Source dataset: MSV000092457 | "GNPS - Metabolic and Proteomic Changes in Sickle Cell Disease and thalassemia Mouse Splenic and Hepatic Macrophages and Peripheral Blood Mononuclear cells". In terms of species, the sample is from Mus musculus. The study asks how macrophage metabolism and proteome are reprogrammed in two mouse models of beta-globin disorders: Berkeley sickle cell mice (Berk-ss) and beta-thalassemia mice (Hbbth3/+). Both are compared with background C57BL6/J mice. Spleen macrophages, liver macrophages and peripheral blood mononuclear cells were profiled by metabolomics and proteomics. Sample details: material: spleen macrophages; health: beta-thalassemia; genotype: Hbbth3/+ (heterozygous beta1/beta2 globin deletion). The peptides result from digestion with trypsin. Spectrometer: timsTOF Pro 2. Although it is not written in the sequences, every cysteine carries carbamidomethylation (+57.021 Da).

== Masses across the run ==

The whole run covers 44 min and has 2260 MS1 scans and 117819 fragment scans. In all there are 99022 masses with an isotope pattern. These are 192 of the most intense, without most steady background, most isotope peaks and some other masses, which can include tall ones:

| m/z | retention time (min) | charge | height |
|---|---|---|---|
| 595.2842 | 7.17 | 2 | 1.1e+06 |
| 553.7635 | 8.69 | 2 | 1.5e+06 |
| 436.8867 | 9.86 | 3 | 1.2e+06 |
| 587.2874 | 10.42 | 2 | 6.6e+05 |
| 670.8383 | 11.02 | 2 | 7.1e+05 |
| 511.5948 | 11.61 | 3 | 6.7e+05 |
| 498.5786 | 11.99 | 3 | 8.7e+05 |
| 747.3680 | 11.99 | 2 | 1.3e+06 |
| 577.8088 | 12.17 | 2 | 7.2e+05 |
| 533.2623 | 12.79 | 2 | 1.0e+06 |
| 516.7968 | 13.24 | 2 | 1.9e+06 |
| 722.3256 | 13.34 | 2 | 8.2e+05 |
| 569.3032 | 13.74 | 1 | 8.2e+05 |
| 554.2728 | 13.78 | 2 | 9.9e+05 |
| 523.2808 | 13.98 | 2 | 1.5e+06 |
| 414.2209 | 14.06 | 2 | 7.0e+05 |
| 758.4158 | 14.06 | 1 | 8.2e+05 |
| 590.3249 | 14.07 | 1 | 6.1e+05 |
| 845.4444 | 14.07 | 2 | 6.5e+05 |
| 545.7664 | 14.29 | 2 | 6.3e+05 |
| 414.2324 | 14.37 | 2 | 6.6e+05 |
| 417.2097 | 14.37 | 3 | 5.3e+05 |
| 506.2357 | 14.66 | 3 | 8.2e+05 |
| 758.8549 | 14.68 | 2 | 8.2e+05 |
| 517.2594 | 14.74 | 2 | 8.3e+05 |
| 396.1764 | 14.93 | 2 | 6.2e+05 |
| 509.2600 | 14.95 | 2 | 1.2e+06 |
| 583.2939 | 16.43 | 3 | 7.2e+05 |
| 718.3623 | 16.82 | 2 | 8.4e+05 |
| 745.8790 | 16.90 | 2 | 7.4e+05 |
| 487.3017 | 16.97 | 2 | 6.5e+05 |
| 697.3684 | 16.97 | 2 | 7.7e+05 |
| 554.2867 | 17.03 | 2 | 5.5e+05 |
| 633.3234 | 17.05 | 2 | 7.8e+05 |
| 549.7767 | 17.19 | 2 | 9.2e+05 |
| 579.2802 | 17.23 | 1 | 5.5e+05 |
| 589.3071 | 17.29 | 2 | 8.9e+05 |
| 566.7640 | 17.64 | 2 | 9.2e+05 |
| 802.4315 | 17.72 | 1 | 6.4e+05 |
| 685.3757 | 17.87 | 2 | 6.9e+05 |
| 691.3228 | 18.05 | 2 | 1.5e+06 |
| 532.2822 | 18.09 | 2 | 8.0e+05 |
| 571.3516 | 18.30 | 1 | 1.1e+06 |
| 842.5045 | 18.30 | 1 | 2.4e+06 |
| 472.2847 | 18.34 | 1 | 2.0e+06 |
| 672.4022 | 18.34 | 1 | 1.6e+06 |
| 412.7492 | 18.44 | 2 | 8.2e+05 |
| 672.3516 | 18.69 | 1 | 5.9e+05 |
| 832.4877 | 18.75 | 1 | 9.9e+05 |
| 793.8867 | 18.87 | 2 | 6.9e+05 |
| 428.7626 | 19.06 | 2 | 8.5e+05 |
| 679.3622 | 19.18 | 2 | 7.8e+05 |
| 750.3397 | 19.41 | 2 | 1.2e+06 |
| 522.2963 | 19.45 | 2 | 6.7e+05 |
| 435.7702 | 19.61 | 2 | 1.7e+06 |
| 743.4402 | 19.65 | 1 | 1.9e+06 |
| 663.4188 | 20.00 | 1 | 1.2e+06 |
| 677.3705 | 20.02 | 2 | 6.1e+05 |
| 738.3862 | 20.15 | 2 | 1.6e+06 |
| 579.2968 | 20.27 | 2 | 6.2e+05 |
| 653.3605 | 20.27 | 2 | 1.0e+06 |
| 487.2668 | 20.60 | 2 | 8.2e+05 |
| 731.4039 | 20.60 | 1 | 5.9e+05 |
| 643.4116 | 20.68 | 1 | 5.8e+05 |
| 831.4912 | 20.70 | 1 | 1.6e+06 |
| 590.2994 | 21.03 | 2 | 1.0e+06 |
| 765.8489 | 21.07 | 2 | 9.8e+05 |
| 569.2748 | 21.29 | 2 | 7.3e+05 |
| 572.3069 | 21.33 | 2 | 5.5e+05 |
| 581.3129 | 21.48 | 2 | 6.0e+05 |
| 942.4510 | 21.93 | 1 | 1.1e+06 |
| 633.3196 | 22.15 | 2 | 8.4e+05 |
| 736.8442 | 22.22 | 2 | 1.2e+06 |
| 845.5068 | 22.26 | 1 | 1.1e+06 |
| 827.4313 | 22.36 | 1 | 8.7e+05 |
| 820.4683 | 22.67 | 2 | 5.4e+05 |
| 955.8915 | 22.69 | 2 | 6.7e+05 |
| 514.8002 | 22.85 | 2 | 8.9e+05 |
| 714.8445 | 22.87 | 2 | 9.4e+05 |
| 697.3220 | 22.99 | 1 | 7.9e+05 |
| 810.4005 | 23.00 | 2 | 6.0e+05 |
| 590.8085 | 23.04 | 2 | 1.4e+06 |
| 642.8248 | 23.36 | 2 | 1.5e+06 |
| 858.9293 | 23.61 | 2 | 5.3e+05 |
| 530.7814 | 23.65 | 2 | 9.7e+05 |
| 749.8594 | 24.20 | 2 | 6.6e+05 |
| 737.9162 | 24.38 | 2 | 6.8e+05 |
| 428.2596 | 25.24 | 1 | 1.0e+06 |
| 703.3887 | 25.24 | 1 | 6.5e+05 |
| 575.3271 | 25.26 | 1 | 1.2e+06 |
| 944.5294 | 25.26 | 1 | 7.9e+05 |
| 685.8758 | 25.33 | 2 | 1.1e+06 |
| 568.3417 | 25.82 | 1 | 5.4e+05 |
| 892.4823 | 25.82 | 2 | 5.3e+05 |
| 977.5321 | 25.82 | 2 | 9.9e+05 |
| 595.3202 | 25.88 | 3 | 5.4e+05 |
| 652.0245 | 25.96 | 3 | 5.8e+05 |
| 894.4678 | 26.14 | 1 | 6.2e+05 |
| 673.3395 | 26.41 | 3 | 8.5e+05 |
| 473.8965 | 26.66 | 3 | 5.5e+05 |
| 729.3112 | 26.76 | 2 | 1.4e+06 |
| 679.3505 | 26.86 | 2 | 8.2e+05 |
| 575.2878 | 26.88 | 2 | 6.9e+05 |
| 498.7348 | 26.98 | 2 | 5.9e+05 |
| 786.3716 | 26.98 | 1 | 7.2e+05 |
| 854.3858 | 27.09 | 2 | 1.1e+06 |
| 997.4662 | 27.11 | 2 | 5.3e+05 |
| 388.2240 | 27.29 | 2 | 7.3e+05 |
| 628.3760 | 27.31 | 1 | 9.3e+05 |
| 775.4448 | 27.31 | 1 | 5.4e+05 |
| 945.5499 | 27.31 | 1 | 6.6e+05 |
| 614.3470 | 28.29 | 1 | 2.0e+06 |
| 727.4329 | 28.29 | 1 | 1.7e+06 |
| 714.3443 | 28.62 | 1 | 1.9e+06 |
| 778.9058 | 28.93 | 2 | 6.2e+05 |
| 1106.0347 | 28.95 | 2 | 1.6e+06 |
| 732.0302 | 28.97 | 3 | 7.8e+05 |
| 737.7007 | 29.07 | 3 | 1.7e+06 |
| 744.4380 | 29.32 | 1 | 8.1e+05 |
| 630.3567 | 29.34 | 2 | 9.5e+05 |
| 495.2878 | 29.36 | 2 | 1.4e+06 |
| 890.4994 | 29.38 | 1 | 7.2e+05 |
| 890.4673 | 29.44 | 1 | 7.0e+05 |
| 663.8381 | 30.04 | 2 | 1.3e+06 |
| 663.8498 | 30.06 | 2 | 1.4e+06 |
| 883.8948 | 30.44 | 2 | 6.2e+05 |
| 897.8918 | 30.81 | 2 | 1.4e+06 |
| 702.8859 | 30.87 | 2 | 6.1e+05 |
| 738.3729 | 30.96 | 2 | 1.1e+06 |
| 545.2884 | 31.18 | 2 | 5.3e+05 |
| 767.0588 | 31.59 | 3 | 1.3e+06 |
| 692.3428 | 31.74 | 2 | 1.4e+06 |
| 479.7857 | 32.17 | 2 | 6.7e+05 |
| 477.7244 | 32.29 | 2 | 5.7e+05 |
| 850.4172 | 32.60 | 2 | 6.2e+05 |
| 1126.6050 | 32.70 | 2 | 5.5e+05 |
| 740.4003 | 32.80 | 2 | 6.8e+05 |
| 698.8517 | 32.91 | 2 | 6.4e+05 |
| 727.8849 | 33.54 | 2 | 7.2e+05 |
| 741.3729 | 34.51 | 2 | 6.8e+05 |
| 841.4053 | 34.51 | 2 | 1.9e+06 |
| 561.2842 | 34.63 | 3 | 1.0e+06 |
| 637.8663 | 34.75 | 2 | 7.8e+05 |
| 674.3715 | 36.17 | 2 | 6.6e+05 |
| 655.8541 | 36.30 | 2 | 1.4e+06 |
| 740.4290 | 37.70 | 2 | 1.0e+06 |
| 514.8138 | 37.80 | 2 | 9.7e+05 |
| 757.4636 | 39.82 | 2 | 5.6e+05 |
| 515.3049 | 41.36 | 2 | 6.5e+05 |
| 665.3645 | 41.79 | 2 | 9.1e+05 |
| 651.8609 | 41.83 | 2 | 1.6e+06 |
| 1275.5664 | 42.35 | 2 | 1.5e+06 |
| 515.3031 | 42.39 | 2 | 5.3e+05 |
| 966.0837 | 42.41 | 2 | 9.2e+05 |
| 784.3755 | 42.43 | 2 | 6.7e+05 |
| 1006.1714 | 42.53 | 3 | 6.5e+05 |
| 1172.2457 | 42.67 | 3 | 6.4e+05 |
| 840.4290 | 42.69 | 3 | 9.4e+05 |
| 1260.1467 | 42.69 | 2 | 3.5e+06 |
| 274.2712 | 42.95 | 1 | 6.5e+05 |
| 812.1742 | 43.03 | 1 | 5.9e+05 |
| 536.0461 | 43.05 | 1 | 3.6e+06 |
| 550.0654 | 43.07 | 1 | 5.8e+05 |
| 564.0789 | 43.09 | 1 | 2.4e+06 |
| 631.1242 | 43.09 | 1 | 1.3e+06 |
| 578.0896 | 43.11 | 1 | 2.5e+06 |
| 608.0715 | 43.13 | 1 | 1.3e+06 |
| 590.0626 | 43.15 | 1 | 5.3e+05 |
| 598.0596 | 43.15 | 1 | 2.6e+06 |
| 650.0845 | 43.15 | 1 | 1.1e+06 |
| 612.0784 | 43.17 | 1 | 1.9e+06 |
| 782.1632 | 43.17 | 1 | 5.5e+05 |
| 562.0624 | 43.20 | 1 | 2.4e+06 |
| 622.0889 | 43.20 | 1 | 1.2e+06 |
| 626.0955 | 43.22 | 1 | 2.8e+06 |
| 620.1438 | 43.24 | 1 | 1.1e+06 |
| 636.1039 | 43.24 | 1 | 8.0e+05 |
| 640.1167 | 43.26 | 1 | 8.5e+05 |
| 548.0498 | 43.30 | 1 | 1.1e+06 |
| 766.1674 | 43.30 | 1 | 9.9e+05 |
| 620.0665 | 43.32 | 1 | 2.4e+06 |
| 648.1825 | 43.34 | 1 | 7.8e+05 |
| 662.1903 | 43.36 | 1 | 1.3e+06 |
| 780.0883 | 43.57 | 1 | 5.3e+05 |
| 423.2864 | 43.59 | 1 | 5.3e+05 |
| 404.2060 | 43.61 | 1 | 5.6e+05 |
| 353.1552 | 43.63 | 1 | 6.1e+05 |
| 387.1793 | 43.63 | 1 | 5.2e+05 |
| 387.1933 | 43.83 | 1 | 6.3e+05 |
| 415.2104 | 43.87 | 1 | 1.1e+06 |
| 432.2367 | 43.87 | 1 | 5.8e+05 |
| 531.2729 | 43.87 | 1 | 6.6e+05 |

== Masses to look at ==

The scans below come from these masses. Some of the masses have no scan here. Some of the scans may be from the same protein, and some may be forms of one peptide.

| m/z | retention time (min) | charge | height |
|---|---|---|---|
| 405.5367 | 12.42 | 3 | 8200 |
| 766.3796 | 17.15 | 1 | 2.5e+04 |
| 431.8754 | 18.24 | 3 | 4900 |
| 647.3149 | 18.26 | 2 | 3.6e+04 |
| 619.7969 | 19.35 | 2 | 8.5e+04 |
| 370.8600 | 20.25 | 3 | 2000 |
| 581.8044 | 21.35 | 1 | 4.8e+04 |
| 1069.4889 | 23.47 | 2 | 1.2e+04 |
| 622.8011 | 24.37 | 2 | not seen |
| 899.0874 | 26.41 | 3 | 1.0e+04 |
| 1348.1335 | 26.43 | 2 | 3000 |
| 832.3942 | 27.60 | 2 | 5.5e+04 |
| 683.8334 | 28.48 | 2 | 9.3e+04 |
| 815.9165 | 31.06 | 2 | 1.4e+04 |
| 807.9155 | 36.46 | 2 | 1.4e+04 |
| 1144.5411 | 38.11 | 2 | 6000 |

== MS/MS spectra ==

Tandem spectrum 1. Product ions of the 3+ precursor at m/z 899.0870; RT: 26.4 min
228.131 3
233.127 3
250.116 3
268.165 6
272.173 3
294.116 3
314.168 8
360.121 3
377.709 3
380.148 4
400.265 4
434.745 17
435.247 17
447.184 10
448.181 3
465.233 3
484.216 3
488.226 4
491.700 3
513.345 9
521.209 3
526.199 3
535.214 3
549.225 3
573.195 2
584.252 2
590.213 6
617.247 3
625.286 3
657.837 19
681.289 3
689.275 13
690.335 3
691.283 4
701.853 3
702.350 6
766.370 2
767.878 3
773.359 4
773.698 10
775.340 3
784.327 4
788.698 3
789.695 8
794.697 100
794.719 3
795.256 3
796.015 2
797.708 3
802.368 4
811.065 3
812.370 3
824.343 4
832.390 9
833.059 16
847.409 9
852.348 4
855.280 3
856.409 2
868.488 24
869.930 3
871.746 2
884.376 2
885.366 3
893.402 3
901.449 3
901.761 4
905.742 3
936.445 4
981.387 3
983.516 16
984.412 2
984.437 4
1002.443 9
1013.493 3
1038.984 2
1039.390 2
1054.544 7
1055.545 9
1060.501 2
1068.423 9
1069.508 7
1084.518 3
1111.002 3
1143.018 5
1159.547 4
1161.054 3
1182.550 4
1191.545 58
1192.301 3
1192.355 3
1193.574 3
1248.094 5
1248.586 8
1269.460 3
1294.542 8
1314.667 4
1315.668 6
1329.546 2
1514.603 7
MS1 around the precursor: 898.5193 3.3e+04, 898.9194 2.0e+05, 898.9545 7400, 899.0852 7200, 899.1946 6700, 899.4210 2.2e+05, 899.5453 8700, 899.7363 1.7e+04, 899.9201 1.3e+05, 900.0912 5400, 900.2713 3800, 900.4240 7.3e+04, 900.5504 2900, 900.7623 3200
Best hit: EALPM[+15.9949]DTEVYESPYADPEEIRPK
Confidence in the match: high, 99%
Explained peaks: 314.168 -> b3; 360.121 -> int. PM[+15.9949]D; 377.709 -> y6-NH3²⁺; 380.148 -> int. YES; 400.265 -> y3; 434.745 -> y7²⁺; 435.247 -> y7²⁺ 13C; 447.184 -> int. PYAD; 513.345 -> y4; 590.213 -> int. PM[+15.9949]DTE; 657.837 -> y11²⁺; 794.697 -> y20³⁺; 832.390 -> y21³⁺; 847.409 -> y14²⁺; 868.488 -> y7; 885.366 -> b8-H2O; 893.402 -> p-NH3³⁺; 983.516 -> y8; 984.437 -> b9-H2O; 1002.443 -> b9; 1054.544 -> y9; 1055.545 -> y9 13C; 1060.501 -> y18-H2O²⁺; 1069.508 -> y18²⁺; 1143.018 -> y19²⁺; 1159.547 -> y20-CH4SO²⁺; 1182.550 -> y20-H2O²⁺; 1191.545 -> y20²⁺; 1248.094 -> y21²⁺; 1248.586 -> y21²⁺ 13C; 1294.542 -> b11; 1314.667 -> y11; 1315.668 -> y11 13C

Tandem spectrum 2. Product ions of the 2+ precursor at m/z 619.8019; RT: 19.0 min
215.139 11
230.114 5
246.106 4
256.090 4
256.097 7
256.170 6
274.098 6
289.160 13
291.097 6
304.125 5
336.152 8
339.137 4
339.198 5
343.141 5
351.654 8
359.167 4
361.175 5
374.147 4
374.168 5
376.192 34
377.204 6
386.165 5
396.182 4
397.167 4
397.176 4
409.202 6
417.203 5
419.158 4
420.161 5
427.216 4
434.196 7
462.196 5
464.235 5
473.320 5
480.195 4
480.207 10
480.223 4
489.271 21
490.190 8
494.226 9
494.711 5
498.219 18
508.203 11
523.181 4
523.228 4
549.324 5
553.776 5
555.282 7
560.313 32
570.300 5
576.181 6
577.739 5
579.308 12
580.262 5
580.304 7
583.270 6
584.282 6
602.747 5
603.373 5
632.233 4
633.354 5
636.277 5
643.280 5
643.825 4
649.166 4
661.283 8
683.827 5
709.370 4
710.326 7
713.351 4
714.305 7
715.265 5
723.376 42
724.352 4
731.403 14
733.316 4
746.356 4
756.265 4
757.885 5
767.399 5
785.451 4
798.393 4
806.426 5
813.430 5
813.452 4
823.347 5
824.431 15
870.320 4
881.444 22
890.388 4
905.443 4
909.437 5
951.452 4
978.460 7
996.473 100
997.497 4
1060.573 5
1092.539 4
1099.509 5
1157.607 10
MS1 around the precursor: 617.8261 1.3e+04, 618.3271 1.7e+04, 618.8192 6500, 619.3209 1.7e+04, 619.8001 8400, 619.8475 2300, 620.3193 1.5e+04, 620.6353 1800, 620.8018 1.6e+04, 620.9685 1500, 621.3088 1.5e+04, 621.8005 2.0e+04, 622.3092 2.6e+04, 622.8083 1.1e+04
Best hit: ELN[+0.9840]GTYAISGGR
Confidence in the match: high, 99%
Explained peaks: 215.139 -> a2; 289.160 -> y3; 336.152 -> int. TYA; 359.167 -> y4-NH3; 376.192 -> y4; 397.167 -> b4-H2O; 489.271 -> y5; 498.219 -> b5-H2O; 555.282 -> y11²⁺; 560.313 -> y6; 661.283 -> b6-H2O; 723.376 -> y7; 824.431 -> y8; 881.444 -> y9; 978.460 -> y10-H2O; 996.473 -> y10; 1092.539 -> y11-NH3

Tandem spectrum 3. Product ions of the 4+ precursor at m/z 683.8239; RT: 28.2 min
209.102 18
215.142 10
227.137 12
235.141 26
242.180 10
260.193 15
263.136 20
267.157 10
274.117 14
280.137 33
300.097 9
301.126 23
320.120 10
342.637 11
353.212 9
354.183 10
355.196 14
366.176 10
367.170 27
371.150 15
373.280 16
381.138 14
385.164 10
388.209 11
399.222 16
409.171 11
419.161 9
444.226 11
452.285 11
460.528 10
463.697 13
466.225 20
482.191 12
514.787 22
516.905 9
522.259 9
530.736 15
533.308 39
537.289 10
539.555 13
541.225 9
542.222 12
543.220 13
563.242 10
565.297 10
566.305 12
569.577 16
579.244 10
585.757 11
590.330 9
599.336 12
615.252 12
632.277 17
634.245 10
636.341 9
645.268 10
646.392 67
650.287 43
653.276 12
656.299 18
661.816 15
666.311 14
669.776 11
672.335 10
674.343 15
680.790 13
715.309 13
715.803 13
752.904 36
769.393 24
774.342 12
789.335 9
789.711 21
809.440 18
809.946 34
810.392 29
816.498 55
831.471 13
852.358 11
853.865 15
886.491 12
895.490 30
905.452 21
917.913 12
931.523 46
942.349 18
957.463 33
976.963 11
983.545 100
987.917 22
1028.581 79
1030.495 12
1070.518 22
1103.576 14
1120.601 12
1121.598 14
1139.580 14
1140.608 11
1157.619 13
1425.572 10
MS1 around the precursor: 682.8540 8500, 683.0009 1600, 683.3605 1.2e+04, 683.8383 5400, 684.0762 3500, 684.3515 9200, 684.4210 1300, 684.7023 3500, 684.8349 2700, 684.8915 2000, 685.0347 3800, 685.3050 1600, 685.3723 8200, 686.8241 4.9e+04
Best hit: AHASPADLCHYHSQEPDGLICLLK
Confidence in the match: high, 99%
Explained peaks: 209.102 -> b2; 260.193 -> y2; 267.157 -> y4²⁺; 280.137 -> b3; 367.170 -> b4; 373.280 -> y3; 399.222 -> int. DGLI; 444.226 -> int. GLIC; 514.787 -> y9²⁺; 530.736 -> b10²⁺; 533.308 -> y4; 632.277 -> b7-H2O; 646.392 -> y5; 650.287 -> b7; 656.299 -> int. PDGLIC; 680.790 -> b12²⁺; 715.309 -> b13-H2O²⁺; 816.498 -> y7; 905.452 -> y15²⁺; 931.523 -> y8; 976.963 -> y16-NH3²⁺; 1028.581 -> y9; 1140.608 -> y10-NH3; 1157.619 -> y10

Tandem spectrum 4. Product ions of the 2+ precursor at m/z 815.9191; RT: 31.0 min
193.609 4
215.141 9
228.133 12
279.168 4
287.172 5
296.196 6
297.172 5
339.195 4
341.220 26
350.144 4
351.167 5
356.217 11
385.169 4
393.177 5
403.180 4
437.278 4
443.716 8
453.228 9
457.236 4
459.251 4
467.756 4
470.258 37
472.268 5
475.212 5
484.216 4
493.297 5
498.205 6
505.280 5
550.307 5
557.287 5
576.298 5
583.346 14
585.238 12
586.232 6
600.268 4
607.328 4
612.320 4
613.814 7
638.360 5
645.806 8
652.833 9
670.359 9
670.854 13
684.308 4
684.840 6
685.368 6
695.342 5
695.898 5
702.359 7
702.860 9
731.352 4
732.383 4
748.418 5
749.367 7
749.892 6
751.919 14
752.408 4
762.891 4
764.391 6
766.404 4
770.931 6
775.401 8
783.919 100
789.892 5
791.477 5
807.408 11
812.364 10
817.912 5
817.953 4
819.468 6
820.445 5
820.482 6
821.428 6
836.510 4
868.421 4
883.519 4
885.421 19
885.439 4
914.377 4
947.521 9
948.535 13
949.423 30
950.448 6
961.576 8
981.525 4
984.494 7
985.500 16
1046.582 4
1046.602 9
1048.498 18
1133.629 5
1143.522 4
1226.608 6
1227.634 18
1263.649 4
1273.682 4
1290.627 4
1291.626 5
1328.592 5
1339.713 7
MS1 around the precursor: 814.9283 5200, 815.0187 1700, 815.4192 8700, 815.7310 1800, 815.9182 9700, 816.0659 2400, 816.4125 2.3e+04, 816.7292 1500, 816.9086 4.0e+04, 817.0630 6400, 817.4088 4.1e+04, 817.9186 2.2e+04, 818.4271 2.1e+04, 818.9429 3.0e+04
Best hit: NIIELVHQVSM[+15.9949]GM[+15.9949]K
Confidence in the match: high, 99%
Explained peaks: 228.133 -> b2; 287.172 -> y3-CH4SO; 341.220 -> b3; 351.167 -> y3; 356.217 -> int. IIE; 453.228 -> b4-NH3; 470.258 -> b4; 475.212 -> y8²⁺; 498.205 -> y4; 583.346 -> b5; 585.238 -> y5; 613.814 -> y11-CH4SO²⁺; 645.806 -> y11²⁺; 670.359 -> y12-CH4SO²⁺; 670.854 -> y12-CH4SO²⁺ 13C; 684.308 -> y6; 702.359 -> y12²⁺; 702.860 -> y12²⁺ 13C; 749.892 -> y13-H2O²⁺; 783.919 -> p-CH4SO²⁺; 791.477 -> a7; 807.408 -> p-NH3²⁺; 812.364 -> y7; 819.468 -> b7; 885.421 -> y8-CH4SO; 947.521 -> b8; 949.423 -> y8; 984.494 -> y9-CH4SO; 1046.602 -> b9; 1048.498 -> y9; 1133.629 -> b10; 1263.649 -> b11-NH3; 1273.682 -> b12-CH4SO; 1290.627 -> y11; 1291.626 -> y11 13C; 1339.713 -> y12-CH4SO

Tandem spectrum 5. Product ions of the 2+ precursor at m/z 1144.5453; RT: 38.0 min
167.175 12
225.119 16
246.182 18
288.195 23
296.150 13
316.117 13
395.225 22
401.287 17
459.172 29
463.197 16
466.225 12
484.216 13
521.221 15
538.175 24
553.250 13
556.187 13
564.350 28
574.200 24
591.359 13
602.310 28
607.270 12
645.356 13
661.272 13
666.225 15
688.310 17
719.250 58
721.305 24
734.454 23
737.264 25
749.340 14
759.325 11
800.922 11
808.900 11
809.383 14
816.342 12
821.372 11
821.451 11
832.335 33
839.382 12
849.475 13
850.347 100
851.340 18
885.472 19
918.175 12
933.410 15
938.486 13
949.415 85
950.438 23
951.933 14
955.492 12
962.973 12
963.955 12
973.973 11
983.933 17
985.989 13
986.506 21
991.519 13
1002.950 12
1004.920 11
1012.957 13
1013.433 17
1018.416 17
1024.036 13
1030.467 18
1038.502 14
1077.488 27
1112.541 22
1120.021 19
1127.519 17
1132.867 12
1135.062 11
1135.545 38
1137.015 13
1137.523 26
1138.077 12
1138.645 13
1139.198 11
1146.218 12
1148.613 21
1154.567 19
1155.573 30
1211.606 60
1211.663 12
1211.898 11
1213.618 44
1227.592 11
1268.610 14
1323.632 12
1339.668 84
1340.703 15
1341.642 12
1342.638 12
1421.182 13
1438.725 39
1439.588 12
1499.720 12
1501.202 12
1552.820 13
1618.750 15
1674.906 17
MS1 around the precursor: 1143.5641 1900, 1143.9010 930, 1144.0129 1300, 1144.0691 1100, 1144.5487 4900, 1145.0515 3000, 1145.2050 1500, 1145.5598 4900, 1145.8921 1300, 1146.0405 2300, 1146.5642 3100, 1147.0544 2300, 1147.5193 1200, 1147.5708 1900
Best hit: EEAEDYLVQGGM[+15.9949]TDGLYLLR
Confidence in the match: high, 99%
Explained peaks: 316.117 -> int. AED; 401.287 -> y3; 459.172 -> b4; 521.221 -> int. EDYL; 556.187 -> b5-H2O; 564.350 -> y4; 574.200 -> b5; 719.250 -> b6-H2O; 734.454 -> y6; 737.264 -> b6; 832.335 -> b7-H2O; 849.475 -> y7; 850.347 -> b7; 949.415 -> b8; 1112.541 -> p-CH4SO²⁺; 1135.545 -> p-H2O²⁺; 1211.606 -> y11; 1339.668 -> y12; 1438.725 -> y13; 1439.588 -> b13

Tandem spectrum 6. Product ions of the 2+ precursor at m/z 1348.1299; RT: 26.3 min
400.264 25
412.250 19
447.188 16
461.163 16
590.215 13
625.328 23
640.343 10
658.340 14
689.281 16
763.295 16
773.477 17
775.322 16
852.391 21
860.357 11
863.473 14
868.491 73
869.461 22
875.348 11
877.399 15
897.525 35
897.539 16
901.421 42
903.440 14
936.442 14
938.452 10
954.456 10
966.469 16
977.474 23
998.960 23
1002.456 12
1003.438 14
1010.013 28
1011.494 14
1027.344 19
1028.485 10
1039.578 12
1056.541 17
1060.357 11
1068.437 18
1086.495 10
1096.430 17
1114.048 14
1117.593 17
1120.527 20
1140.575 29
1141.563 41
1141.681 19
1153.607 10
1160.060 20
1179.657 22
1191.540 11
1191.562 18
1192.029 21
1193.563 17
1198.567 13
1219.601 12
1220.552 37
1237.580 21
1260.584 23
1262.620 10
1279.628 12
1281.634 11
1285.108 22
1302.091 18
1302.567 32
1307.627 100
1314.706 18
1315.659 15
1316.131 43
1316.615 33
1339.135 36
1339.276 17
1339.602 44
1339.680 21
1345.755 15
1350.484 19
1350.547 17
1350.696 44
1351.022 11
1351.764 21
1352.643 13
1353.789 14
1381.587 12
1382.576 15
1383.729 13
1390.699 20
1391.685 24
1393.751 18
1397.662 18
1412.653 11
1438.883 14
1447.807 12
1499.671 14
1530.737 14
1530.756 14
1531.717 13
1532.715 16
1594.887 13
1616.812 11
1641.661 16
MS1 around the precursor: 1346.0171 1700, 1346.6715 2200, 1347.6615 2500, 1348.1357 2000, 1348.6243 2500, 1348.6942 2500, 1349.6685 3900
Same neutral mass as scan 1, in a different charge state and at about the same time. Recurring here: scan 1's b9, y3, y7 and y20²⁺.
Best hit: EALPM[+15.9949]DTEVYESPYADPEEIRPK
Confidence in the match: fairly high, 90%
Explained peaks: 400.264 -> y3; 868.491 -> y7; 938.452 -> b9-CH4SO; 1002.456 -> b9; 1191.540 -> y20²⁺; 1316.131 -> p-CH4SO²⁺; 1339.135 -> p-H2O²⁺; 1339.602 -> p-NH3²⁺; 1381.587 -> b12; 1530.737 -> y13

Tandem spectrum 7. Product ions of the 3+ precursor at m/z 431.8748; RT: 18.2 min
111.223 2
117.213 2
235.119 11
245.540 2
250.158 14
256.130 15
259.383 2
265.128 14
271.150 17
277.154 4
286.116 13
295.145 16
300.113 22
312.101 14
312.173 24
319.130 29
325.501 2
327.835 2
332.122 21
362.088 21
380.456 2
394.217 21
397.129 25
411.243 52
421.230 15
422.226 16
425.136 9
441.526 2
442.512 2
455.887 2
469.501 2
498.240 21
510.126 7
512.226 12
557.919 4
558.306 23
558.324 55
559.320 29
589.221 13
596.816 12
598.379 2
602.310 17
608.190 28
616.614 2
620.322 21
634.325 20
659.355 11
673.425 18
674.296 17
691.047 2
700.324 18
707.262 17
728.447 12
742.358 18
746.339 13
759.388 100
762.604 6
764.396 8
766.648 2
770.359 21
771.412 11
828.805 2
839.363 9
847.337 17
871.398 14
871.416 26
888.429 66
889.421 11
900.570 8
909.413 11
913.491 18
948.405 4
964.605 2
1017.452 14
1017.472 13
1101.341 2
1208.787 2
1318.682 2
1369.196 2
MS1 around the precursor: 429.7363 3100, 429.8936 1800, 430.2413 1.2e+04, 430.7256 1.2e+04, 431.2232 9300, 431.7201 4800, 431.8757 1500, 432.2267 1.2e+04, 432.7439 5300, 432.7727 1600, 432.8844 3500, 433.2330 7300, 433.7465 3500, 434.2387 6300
Best hit: YLEESNFVHR
Confidence in the match: high, 99%
Explained peaks: 271.150 -> y4-NH3²⁺; 277.154 -> b2; 312.173 -> y2; 394.217 -> y3-NH3; 411.243 -> y3; 742.358 -> y6-NH3; 759.388 -> y6; 871.398 -> y7-NH3; 888.429 -> y7; 1017.472 -> y8

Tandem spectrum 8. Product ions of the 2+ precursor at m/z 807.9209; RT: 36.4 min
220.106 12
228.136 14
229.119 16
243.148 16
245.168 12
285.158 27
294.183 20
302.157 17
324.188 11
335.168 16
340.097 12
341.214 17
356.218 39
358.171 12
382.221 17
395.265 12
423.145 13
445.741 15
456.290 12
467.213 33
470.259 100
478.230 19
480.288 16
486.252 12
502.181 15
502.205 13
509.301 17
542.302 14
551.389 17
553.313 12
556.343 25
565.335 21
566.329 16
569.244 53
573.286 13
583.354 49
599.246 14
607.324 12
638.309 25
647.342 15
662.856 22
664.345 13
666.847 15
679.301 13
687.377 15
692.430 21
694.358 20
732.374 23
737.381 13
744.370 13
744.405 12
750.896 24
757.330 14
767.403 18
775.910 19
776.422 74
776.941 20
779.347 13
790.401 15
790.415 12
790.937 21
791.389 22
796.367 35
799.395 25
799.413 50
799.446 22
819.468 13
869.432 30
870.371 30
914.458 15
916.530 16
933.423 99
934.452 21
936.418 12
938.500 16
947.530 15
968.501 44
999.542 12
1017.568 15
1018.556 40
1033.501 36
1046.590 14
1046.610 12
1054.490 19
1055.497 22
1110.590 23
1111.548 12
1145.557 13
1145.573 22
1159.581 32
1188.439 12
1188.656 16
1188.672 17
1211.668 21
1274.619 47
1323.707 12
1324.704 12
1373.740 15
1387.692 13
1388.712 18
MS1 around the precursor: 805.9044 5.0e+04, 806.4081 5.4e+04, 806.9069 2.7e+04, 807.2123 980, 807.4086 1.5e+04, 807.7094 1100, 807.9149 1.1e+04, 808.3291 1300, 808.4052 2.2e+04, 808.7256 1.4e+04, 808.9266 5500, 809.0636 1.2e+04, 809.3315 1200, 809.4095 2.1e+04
Relative to scan 4, this peptide measures about 16.00 Da lighter. The peaks in common include scan 4's b2, b3, b4, b5, b7, b8 and b9. Moved by the same mass, divided by the ion's charge: that scan's y5 to 569.244, y7 to 796.367, y8 to 933.423, y8²⁺ to 467.213, y11 to 1274.619.
Best hit: NIIELVHQVSM[+15.9949]GMK
Confidence in the match: medium, 65%
Runners-up: NIIELVHQVSMGM[+15.9949]K (very low, 35%)
The site of the modification is ambiguous.
Explained peaks for the first candidate: 228.136 -> b2; 324.188 -> b3-NH3; 341.214 -> b3; 356.218 -> int. IIE; 467.213 -> y8²⁺; 470.259 -> b4; 565.335 -> b5-H2O; 566.329 -> b5-NH3; 569.244 -> y5; 573.286 -> y10²⁺; 583.354 -> b5; 694.358 -> y12²⁺; 750.896 -> y13²⁺; 779.347 -> y7-NH3; 796.367 -> y7; 799.413 -> p-NH3²⁺; 819.468 -> b7; 869.432 -> y8-CH4SO; 933.423 -> y8; 947.530 -> b8; 968.501 -> y9-CH4SO; 1046.590 -> b9; 1145.573 -> y10; 1274.619 -> y11; 1323.707 -> y12-CH4SO; 1324.704 -> y12-CH4SO 13C; 1387.692 -> y12

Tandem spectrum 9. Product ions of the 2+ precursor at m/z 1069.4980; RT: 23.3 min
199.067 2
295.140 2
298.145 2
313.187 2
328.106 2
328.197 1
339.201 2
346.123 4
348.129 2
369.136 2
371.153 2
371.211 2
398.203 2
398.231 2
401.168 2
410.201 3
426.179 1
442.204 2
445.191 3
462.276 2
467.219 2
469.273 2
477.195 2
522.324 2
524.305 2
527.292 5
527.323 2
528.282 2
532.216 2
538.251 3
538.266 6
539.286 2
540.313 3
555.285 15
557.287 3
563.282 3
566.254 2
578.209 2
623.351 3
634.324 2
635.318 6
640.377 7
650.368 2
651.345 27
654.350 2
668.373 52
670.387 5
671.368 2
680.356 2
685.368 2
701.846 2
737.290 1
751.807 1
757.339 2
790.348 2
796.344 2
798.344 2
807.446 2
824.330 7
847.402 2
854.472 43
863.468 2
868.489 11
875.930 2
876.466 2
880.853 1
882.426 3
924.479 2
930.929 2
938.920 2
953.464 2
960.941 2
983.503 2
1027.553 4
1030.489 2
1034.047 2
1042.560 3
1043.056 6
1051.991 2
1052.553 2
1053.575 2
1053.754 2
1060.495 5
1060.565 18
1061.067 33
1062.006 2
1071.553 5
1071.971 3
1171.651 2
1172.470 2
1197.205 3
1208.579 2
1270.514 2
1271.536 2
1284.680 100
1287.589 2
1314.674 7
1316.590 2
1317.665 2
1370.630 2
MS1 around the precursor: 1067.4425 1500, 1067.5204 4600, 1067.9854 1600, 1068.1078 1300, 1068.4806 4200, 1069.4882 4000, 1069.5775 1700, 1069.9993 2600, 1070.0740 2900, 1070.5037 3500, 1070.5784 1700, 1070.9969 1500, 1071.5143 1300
Best hit: no reliable match

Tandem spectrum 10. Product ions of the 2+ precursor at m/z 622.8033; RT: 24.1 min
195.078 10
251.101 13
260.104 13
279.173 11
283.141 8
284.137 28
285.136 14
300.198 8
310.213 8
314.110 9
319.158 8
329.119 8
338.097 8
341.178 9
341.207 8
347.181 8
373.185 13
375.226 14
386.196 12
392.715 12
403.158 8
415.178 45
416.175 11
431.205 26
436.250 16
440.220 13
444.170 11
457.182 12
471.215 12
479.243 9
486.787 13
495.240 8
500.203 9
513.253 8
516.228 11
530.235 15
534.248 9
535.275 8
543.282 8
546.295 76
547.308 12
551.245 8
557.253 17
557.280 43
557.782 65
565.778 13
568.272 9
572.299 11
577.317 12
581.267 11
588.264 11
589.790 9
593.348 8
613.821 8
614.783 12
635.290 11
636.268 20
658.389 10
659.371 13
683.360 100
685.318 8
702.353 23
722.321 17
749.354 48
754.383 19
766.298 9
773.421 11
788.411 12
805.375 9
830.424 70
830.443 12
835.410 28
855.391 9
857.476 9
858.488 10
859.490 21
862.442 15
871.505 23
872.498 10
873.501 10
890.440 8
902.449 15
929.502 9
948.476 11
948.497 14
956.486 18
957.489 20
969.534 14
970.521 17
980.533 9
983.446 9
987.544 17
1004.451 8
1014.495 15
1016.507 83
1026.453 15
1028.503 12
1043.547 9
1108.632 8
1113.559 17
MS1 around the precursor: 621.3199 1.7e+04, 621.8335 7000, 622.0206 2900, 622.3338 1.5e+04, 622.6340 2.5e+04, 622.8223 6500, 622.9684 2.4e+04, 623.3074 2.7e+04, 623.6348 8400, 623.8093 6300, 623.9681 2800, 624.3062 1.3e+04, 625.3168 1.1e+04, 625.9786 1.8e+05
Best hit: MPWFHGNISR
Confidence in the match: high, 99%
Explained peaks: 415.178 -> b3; 431.205 -> int. PWF; 471.215 -> int. WFH; 546.295 -> y5; 557.280 -> y9²⁺; 683.360 -> y6; 830.424 -> y7; 983.446 -> b8; 1016.507 -> y8; 1113.559 -> y9

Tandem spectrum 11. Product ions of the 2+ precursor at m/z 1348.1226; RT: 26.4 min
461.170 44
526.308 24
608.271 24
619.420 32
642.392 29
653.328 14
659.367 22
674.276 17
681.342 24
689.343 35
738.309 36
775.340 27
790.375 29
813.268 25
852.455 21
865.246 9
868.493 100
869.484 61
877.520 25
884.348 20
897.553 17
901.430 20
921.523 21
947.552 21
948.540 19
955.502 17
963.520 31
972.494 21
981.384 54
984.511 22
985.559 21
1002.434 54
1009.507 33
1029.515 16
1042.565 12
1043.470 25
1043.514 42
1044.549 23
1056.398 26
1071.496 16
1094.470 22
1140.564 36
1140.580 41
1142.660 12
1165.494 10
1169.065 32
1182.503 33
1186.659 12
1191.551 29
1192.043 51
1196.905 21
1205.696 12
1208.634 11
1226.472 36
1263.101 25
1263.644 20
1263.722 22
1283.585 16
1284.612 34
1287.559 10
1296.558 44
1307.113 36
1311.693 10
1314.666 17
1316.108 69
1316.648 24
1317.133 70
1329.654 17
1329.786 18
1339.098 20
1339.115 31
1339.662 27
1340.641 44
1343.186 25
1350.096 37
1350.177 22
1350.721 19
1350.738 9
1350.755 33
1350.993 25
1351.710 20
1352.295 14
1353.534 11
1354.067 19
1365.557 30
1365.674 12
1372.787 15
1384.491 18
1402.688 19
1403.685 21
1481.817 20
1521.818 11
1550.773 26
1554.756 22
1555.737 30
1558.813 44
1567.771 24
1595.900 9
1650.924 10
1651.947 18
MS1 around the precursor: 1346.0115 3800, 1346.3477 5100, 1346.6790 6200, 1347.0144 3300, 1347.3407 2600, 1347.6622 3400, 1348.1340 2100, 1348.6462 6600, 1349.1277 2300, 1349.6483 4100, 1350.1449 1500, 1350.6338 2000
The same neutral mass as scan 1, in a different charge state and at about the same time. Recurring here: scan 1's b9, y7, y11 and y20²⁺.
Best hit: EALPM[+15.9949]DTEVYESPYADPEEIRPK
Confidence in the match: fairly high, 90%
Explained peaks: 642.392 -> y5; 868.493 -> y7; 1002.434 -> b9; 1165.494 -> b10; 1191.551 -> y20²⁺; 1192.043 -> y20²⁺ 13C; 1283.585 -> y22²⁺; 1314.666 -> y11; 1339.115 -> p-H2O²⁺

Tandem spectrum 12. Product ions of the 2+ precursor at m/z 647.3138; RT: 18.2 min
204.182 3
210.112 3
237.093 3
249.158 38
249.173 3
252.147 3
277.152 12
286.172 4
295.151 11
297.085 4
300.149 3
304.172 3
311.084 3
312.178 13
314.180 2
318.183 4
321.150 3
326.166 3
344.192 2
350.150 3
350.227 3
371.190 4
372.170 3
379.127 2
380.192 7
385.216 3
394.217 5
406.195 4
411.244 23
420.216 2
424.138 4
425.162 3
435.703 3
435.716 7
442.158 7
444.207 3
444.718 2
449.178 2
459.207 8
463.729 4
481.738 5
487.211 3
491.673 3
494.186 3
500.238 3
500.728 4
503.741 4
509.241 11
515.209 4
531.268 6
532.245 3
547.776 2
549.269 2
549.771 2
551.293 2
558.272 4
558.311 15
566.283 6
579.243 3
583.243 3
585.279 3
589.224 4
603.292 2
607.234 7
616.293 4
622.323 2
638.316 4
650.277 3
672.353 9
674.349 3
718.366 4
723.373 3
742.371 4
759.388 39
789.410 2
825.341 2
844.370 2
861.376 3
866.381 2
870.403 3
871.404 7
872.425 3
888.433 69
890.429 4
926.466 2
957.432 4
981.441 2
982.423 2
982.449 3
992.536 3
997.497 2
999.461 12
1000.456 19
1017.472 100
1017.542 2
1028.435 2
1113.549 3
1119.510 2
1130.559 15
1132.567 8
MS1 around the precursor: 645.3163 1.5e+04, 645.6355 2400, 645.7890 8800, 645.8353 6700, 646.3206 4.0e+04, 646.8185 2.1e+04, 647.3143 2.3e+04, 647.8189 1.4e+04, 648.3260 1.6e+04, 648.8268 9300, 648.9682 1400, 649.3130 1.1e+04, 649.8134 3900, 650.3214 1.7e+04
The same neutral mass as scan 7, in a different charge state and at about the same time. Shared peaks include that scan's b2, y2, y3, y6, y7 and y8.
Best hit: YLEESNFVHR
Confidence in the match: high, 99%
Explained peaks: 249.158 -> a2; 277.152 -> b2; 295.151 -> y2-NH3; 312.178 -> y2; 371.190 -> y6-H2O²⁺; 380.192 -> y6²⁺; 394.217 -> y3-NH3; 406.195 -> b3; 411.244 -> y3; 435.716 -> y7-H2O²⁺; 444.718 -> y7²⁺; 459.207 -> int. LEES; 500.238 -> y8-H2O²⁺; 500.728 -> y8-NH3²⁺; 509.241 -> y8²⁺; 558.311 -> y4; 638.316 -> p-H2O²⁺; 672.353 -> y5; 742.371 -> y6-NH3; 759.388 -> y6; 871.404 -> y7-NH3; 888.433 -> y7; 982.449 -> b8; 999.461 -> y8-H2O; 1000.456 -> y8-NH3; 1017.472 -> y8; 1113.549 -> y9-NH3; 1119.510 -> b9; 1130.559 -> y9

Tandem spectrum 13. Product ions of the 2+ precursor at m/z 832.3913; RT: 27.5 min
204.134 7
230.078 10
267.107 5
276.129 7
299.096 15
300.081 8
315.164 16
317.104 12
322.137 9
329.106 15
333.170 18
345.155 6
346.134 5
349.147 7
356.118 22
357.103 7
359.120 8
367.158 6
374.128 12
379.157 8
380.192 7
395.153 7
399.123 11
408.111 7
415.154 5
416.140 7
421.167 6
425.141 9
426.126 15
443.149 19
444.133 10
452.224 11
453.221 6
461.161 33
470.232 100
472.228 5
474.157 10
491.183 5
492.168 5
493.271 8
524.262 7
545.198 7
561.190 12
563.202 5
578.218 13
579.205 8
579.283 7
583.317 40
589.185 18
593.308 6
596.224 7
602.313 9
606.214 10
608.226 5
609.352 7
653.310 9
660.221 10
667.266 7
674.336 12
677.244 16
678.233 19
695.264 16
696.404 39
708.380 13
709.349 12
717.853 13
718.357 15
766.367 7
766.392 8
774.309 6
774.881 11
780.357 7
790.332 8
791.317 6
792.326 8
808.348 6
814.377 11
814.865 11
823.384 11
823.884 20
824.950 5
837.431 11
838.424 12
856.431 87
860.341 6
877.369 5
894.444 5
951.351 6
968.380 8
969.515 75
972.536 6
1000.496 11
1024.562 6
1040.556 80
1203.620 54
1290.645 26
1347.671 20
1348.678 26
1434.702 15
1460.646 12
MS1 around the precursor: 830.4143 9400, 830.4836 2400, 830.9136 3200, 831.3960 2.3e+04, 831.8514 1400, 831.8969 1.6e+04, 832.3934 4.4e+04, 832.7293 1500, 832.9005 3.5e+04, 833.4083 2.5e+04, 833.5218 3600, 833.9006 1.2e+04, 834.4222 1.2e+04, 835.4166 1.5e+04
Best hit: DNSGSYALCLLHEGK
Confidence in the match: high, 99%
Explained peaks: 204.134 -> y2; 230.078 -> b2; 267.107 -> int. HE; 299.096 -> b3-H2O; 300.081 -> b3-NH3; 315.164 -> y3-H2O; 317.104 -> b3; 322.137 -> int. SYA; 346.134 -> a4; 356.118 -> b4-H2O; 357.103 -> b4-NH3; 374.128 -> b4; 380.192 -> int. LHE; 395.153 -> int. SGSY; 443.149 -> b5-H2O; 444.133 -> b5-NH3; 452.224 -> y4-H2O; 461.161 -> b5; 470.232 -> y4; 524.262 -> int. CLLH; 583.317 -> y5; 593.308 -> y10-H2O²⁺; 602.313 -> y10²⁺; 606.214 -> b6-H2O; 667.266 -> a7; 674.336 -> y12²⁺; 677.244 -> b7-H2O; 678.233 -> b7-NH3; 695.264 -> b7; 696.404 -> y6; 709.349 -> y13-NH3²⁺; 717.853 -> y13²⁺; 718.357 -> y13²⁺ 13C; 766.367 -> y14-NH3²⁺; 774.881 -> y14²⁺; 780.357 -> a8; 790.332 -> b8-H2O; 791.317 -> b8-NH3; 808.348 -> b8; 823.384 -> p-H2O²⁺; 823.884 -> p-NH3²⁺; 838.424 -> y7-H2O; 856.431 -> y7; 951.351 -> b9-NH3; 968.380 -> b9; 969.515 -> y8; 1040.556 -> y9; 1203.620 -> y10; 1290.645 -> y11; 1347.671 -> y12; 1348.678 -> y12 13C; 1434.702 -> y13; 1460.646 -> b13

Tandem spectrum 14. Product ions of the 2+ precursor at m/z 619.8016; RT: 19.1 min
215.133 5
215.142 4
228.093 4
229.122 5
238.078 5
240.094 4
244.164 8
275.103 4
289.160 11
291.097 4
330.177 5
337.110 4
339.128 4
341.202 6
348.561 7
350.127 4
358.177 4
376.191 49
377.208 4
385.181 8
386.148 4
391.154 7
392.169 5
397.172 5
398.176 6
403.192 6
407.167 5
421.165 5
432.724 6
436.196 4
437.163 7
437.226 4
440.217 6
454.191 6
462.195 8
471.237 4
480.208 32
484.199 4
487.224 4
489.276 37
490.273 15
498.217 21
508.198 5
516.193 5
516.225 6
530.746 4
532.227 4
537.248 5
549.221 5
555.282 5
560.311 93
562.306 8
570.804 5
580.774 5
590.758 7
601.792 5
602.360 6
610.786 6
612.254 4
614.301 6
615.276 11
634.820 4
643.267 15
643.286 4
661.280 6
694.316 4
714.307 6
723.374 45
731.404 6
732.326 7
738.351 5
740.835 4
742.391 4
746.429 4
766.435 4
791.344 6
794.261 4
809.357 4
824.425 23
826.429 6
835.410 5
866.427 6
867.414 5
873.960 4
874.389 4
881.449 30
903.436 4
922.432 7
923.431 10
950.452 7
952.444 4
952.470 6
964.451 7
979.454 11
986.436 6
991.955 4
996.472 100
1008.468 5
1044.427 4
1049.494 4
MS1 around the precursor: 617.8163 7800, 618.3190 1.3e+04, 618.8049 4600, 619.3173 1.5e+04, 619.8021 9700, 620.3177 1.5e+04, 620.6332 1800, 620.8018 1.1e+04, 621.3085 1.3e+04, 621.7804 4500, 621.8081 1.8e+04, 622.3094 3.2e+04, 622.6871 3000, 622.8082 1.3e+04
The same precursor as scan 2 and at about the same time. Recurring here: that scan's y4, y5, y6, y7, y8, y9, y10 and y11²⁺.
Best hit: ELN[+0.9840]GTYAISGGR
Confidence in the match: high, 99%
Explained peaks: 215.142 -> a2; 289.160 -> y3; 358.177 -> y4-H2O; 376.191 -> y4; 397.172 -> b4-H2O; 437.163 -> int. N[+0.9840]GTY; 489.276 -> y5; 498.217 -> b5-H2O; 516.225 -> b5; 555.282 -> y11²⁺; 560.311 -> y6; 661.280 -> b6-H2O; 723.374 -> y7; 732.326 -> b7-H2O; 824.425 -> y8; 881.449 -> y9; 950.452 -> b9; 979.454 -> y10-NH3; 996.472 -> y10

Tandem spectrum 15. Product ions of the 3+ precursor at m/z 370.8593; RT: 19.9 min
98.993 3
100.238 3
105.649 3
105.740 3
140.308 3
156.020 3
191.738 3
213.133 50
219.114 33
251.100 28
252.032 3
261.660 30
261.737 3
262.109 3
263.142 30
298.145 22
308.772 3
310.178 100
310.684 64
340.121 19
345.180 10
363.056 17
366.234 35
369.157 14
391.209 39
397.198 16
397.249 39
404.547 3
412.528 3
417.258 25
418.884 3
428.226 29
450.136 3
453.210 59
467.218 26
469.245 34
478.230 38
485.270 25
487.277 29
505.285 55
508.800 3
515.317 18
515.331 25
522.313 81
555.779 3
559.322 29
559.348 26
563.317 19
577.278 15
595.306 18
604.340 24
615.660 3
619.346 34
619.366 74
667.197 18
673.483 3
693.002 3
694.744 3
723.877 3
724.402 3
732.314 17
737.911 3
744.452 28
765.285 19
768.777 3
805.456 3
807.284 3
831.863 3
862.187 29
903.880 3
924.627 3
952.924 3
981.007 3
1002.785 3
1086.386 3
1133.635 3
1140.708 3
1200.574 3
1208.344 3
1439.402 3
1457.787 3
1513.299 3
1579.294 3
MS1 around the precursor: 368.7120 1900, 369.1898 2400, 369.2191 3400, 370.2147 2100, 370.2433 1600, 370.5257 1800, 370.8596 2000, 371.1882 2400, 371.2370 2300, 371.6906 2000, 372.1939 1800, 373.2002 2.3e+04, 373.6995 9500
Best hit: AFLCPSFLR
Confidence in the match: medium, 70%
Explained peaks: 219.114 -> b2; 261.660 -> y4²⁺; 505.285 -> y4-NH3; 522.313 -> y4; 619.366 -> y5

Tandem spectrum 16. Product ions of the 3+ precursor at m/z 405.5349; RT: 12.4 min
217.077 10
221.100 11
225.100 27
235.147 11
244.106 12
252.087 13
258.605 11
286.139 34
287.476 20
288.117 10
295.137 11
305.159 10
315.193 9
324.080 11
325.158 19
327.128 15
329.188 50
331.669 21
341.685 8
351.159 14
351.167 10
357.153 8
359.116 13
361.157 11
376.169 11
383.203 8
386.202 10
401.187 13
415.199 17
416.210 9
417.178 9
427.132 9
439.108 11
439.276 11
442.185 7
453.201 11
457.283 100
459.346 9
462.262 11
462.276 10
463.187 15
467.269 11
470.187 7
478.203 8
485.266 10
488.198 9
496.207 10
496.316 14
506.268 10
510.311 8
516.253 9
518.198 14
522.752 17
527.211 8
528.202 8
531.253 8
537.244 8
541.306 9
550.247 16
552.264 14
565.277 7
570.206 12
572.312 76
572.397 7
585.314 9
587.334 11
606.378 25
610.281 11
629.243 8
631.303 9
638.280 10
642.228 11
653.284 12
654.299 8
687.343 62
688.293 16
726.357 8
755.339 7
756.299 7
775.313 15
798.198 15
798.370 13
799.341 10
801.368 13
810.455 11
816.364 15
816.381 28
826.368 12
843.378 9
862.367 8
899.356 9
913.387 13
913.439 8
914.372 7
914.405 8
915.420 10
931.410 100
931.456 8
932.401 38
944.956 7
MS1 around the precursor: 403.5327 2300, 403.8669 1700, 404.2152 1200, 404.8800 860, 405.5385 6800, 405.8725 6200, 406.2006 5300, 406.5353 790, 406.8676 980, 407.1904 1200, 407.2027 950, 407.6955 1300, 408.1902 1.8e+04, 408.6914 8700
Best hit: IGIDEDDKGPR
Confidence in the match: high, 99%
Explained peaks: 286.139 -> int. GID; 329.188 -> y3; 439.276 -> y4-H2O; 457.283 -> y4; 488.198 -> int. EDDK; 522.752 -> y9²⁺; 572.312 -> y5; 687.343 -> y6; 798.370 -> y7-H2O; 816.381 -> y7; 913.387 -> y8-H2O; 914.372 -> y8-NH3; 931.410 -> y8

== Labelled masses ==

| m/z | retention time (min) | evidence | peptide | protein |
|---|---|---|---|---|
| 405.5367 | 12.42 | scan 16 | IGIDEDDKGPR | Brd2 |
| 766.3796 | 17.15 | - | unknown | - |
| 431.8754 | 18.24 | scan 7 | YLEESNFVHR | Syk |
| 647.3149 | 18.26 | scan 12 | YLEESNFVHR | Syk |
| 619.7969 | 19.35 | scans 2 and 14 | ELN[+0.9840]GTYAISGGR | Syk |
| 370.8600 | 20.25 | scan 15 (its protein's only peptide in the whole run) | AFLCPSFLR (uncertain) | Zfp619, if the peptide is right (rests on one peptide) |
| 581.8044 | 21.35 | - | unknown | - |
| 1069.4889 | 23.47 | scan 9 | unknown | - |
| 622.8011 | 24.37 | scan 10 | MPWFHGNISR | Syk |
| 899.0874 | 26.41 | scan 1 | EALPM[+15.9949]DTEVYESPYADPEEIRPK | Syk |
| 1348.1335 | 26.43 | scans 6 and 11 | EALPM[+15.9949]DTEVYESPYADPEEIRPK | Syk |
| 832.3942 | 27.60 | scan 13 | DNSGSYALCLLHEGK | Syk |
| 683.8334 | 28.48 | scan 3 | AHASPADLCHYHSQEPDGLICLLK | Syk |
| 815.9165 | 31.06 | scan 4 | NIIELVHQVSM[+15.9949]GM[+15.9949]K | Syk |
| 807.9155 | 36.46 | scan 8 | NIIELVHQVSM[+15.9949]GMK (site uncertain) | Syk |
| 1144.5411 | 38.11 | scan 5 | EEAEDYLVQGGM[+15.9949]TDGLYLLR | Syk |

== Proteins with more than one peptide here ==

- Scans 1, 2, 3, 4, 5, 6, 7, 8, 10, 11, 12, 13 and 14: 8 peptides of Tyrosine-protein kinase SYK (Syk, P48025). These scans cover residues 22-41, 68-103, 165-174, 197-211, 333-355 and 464-487 of its 629 residues.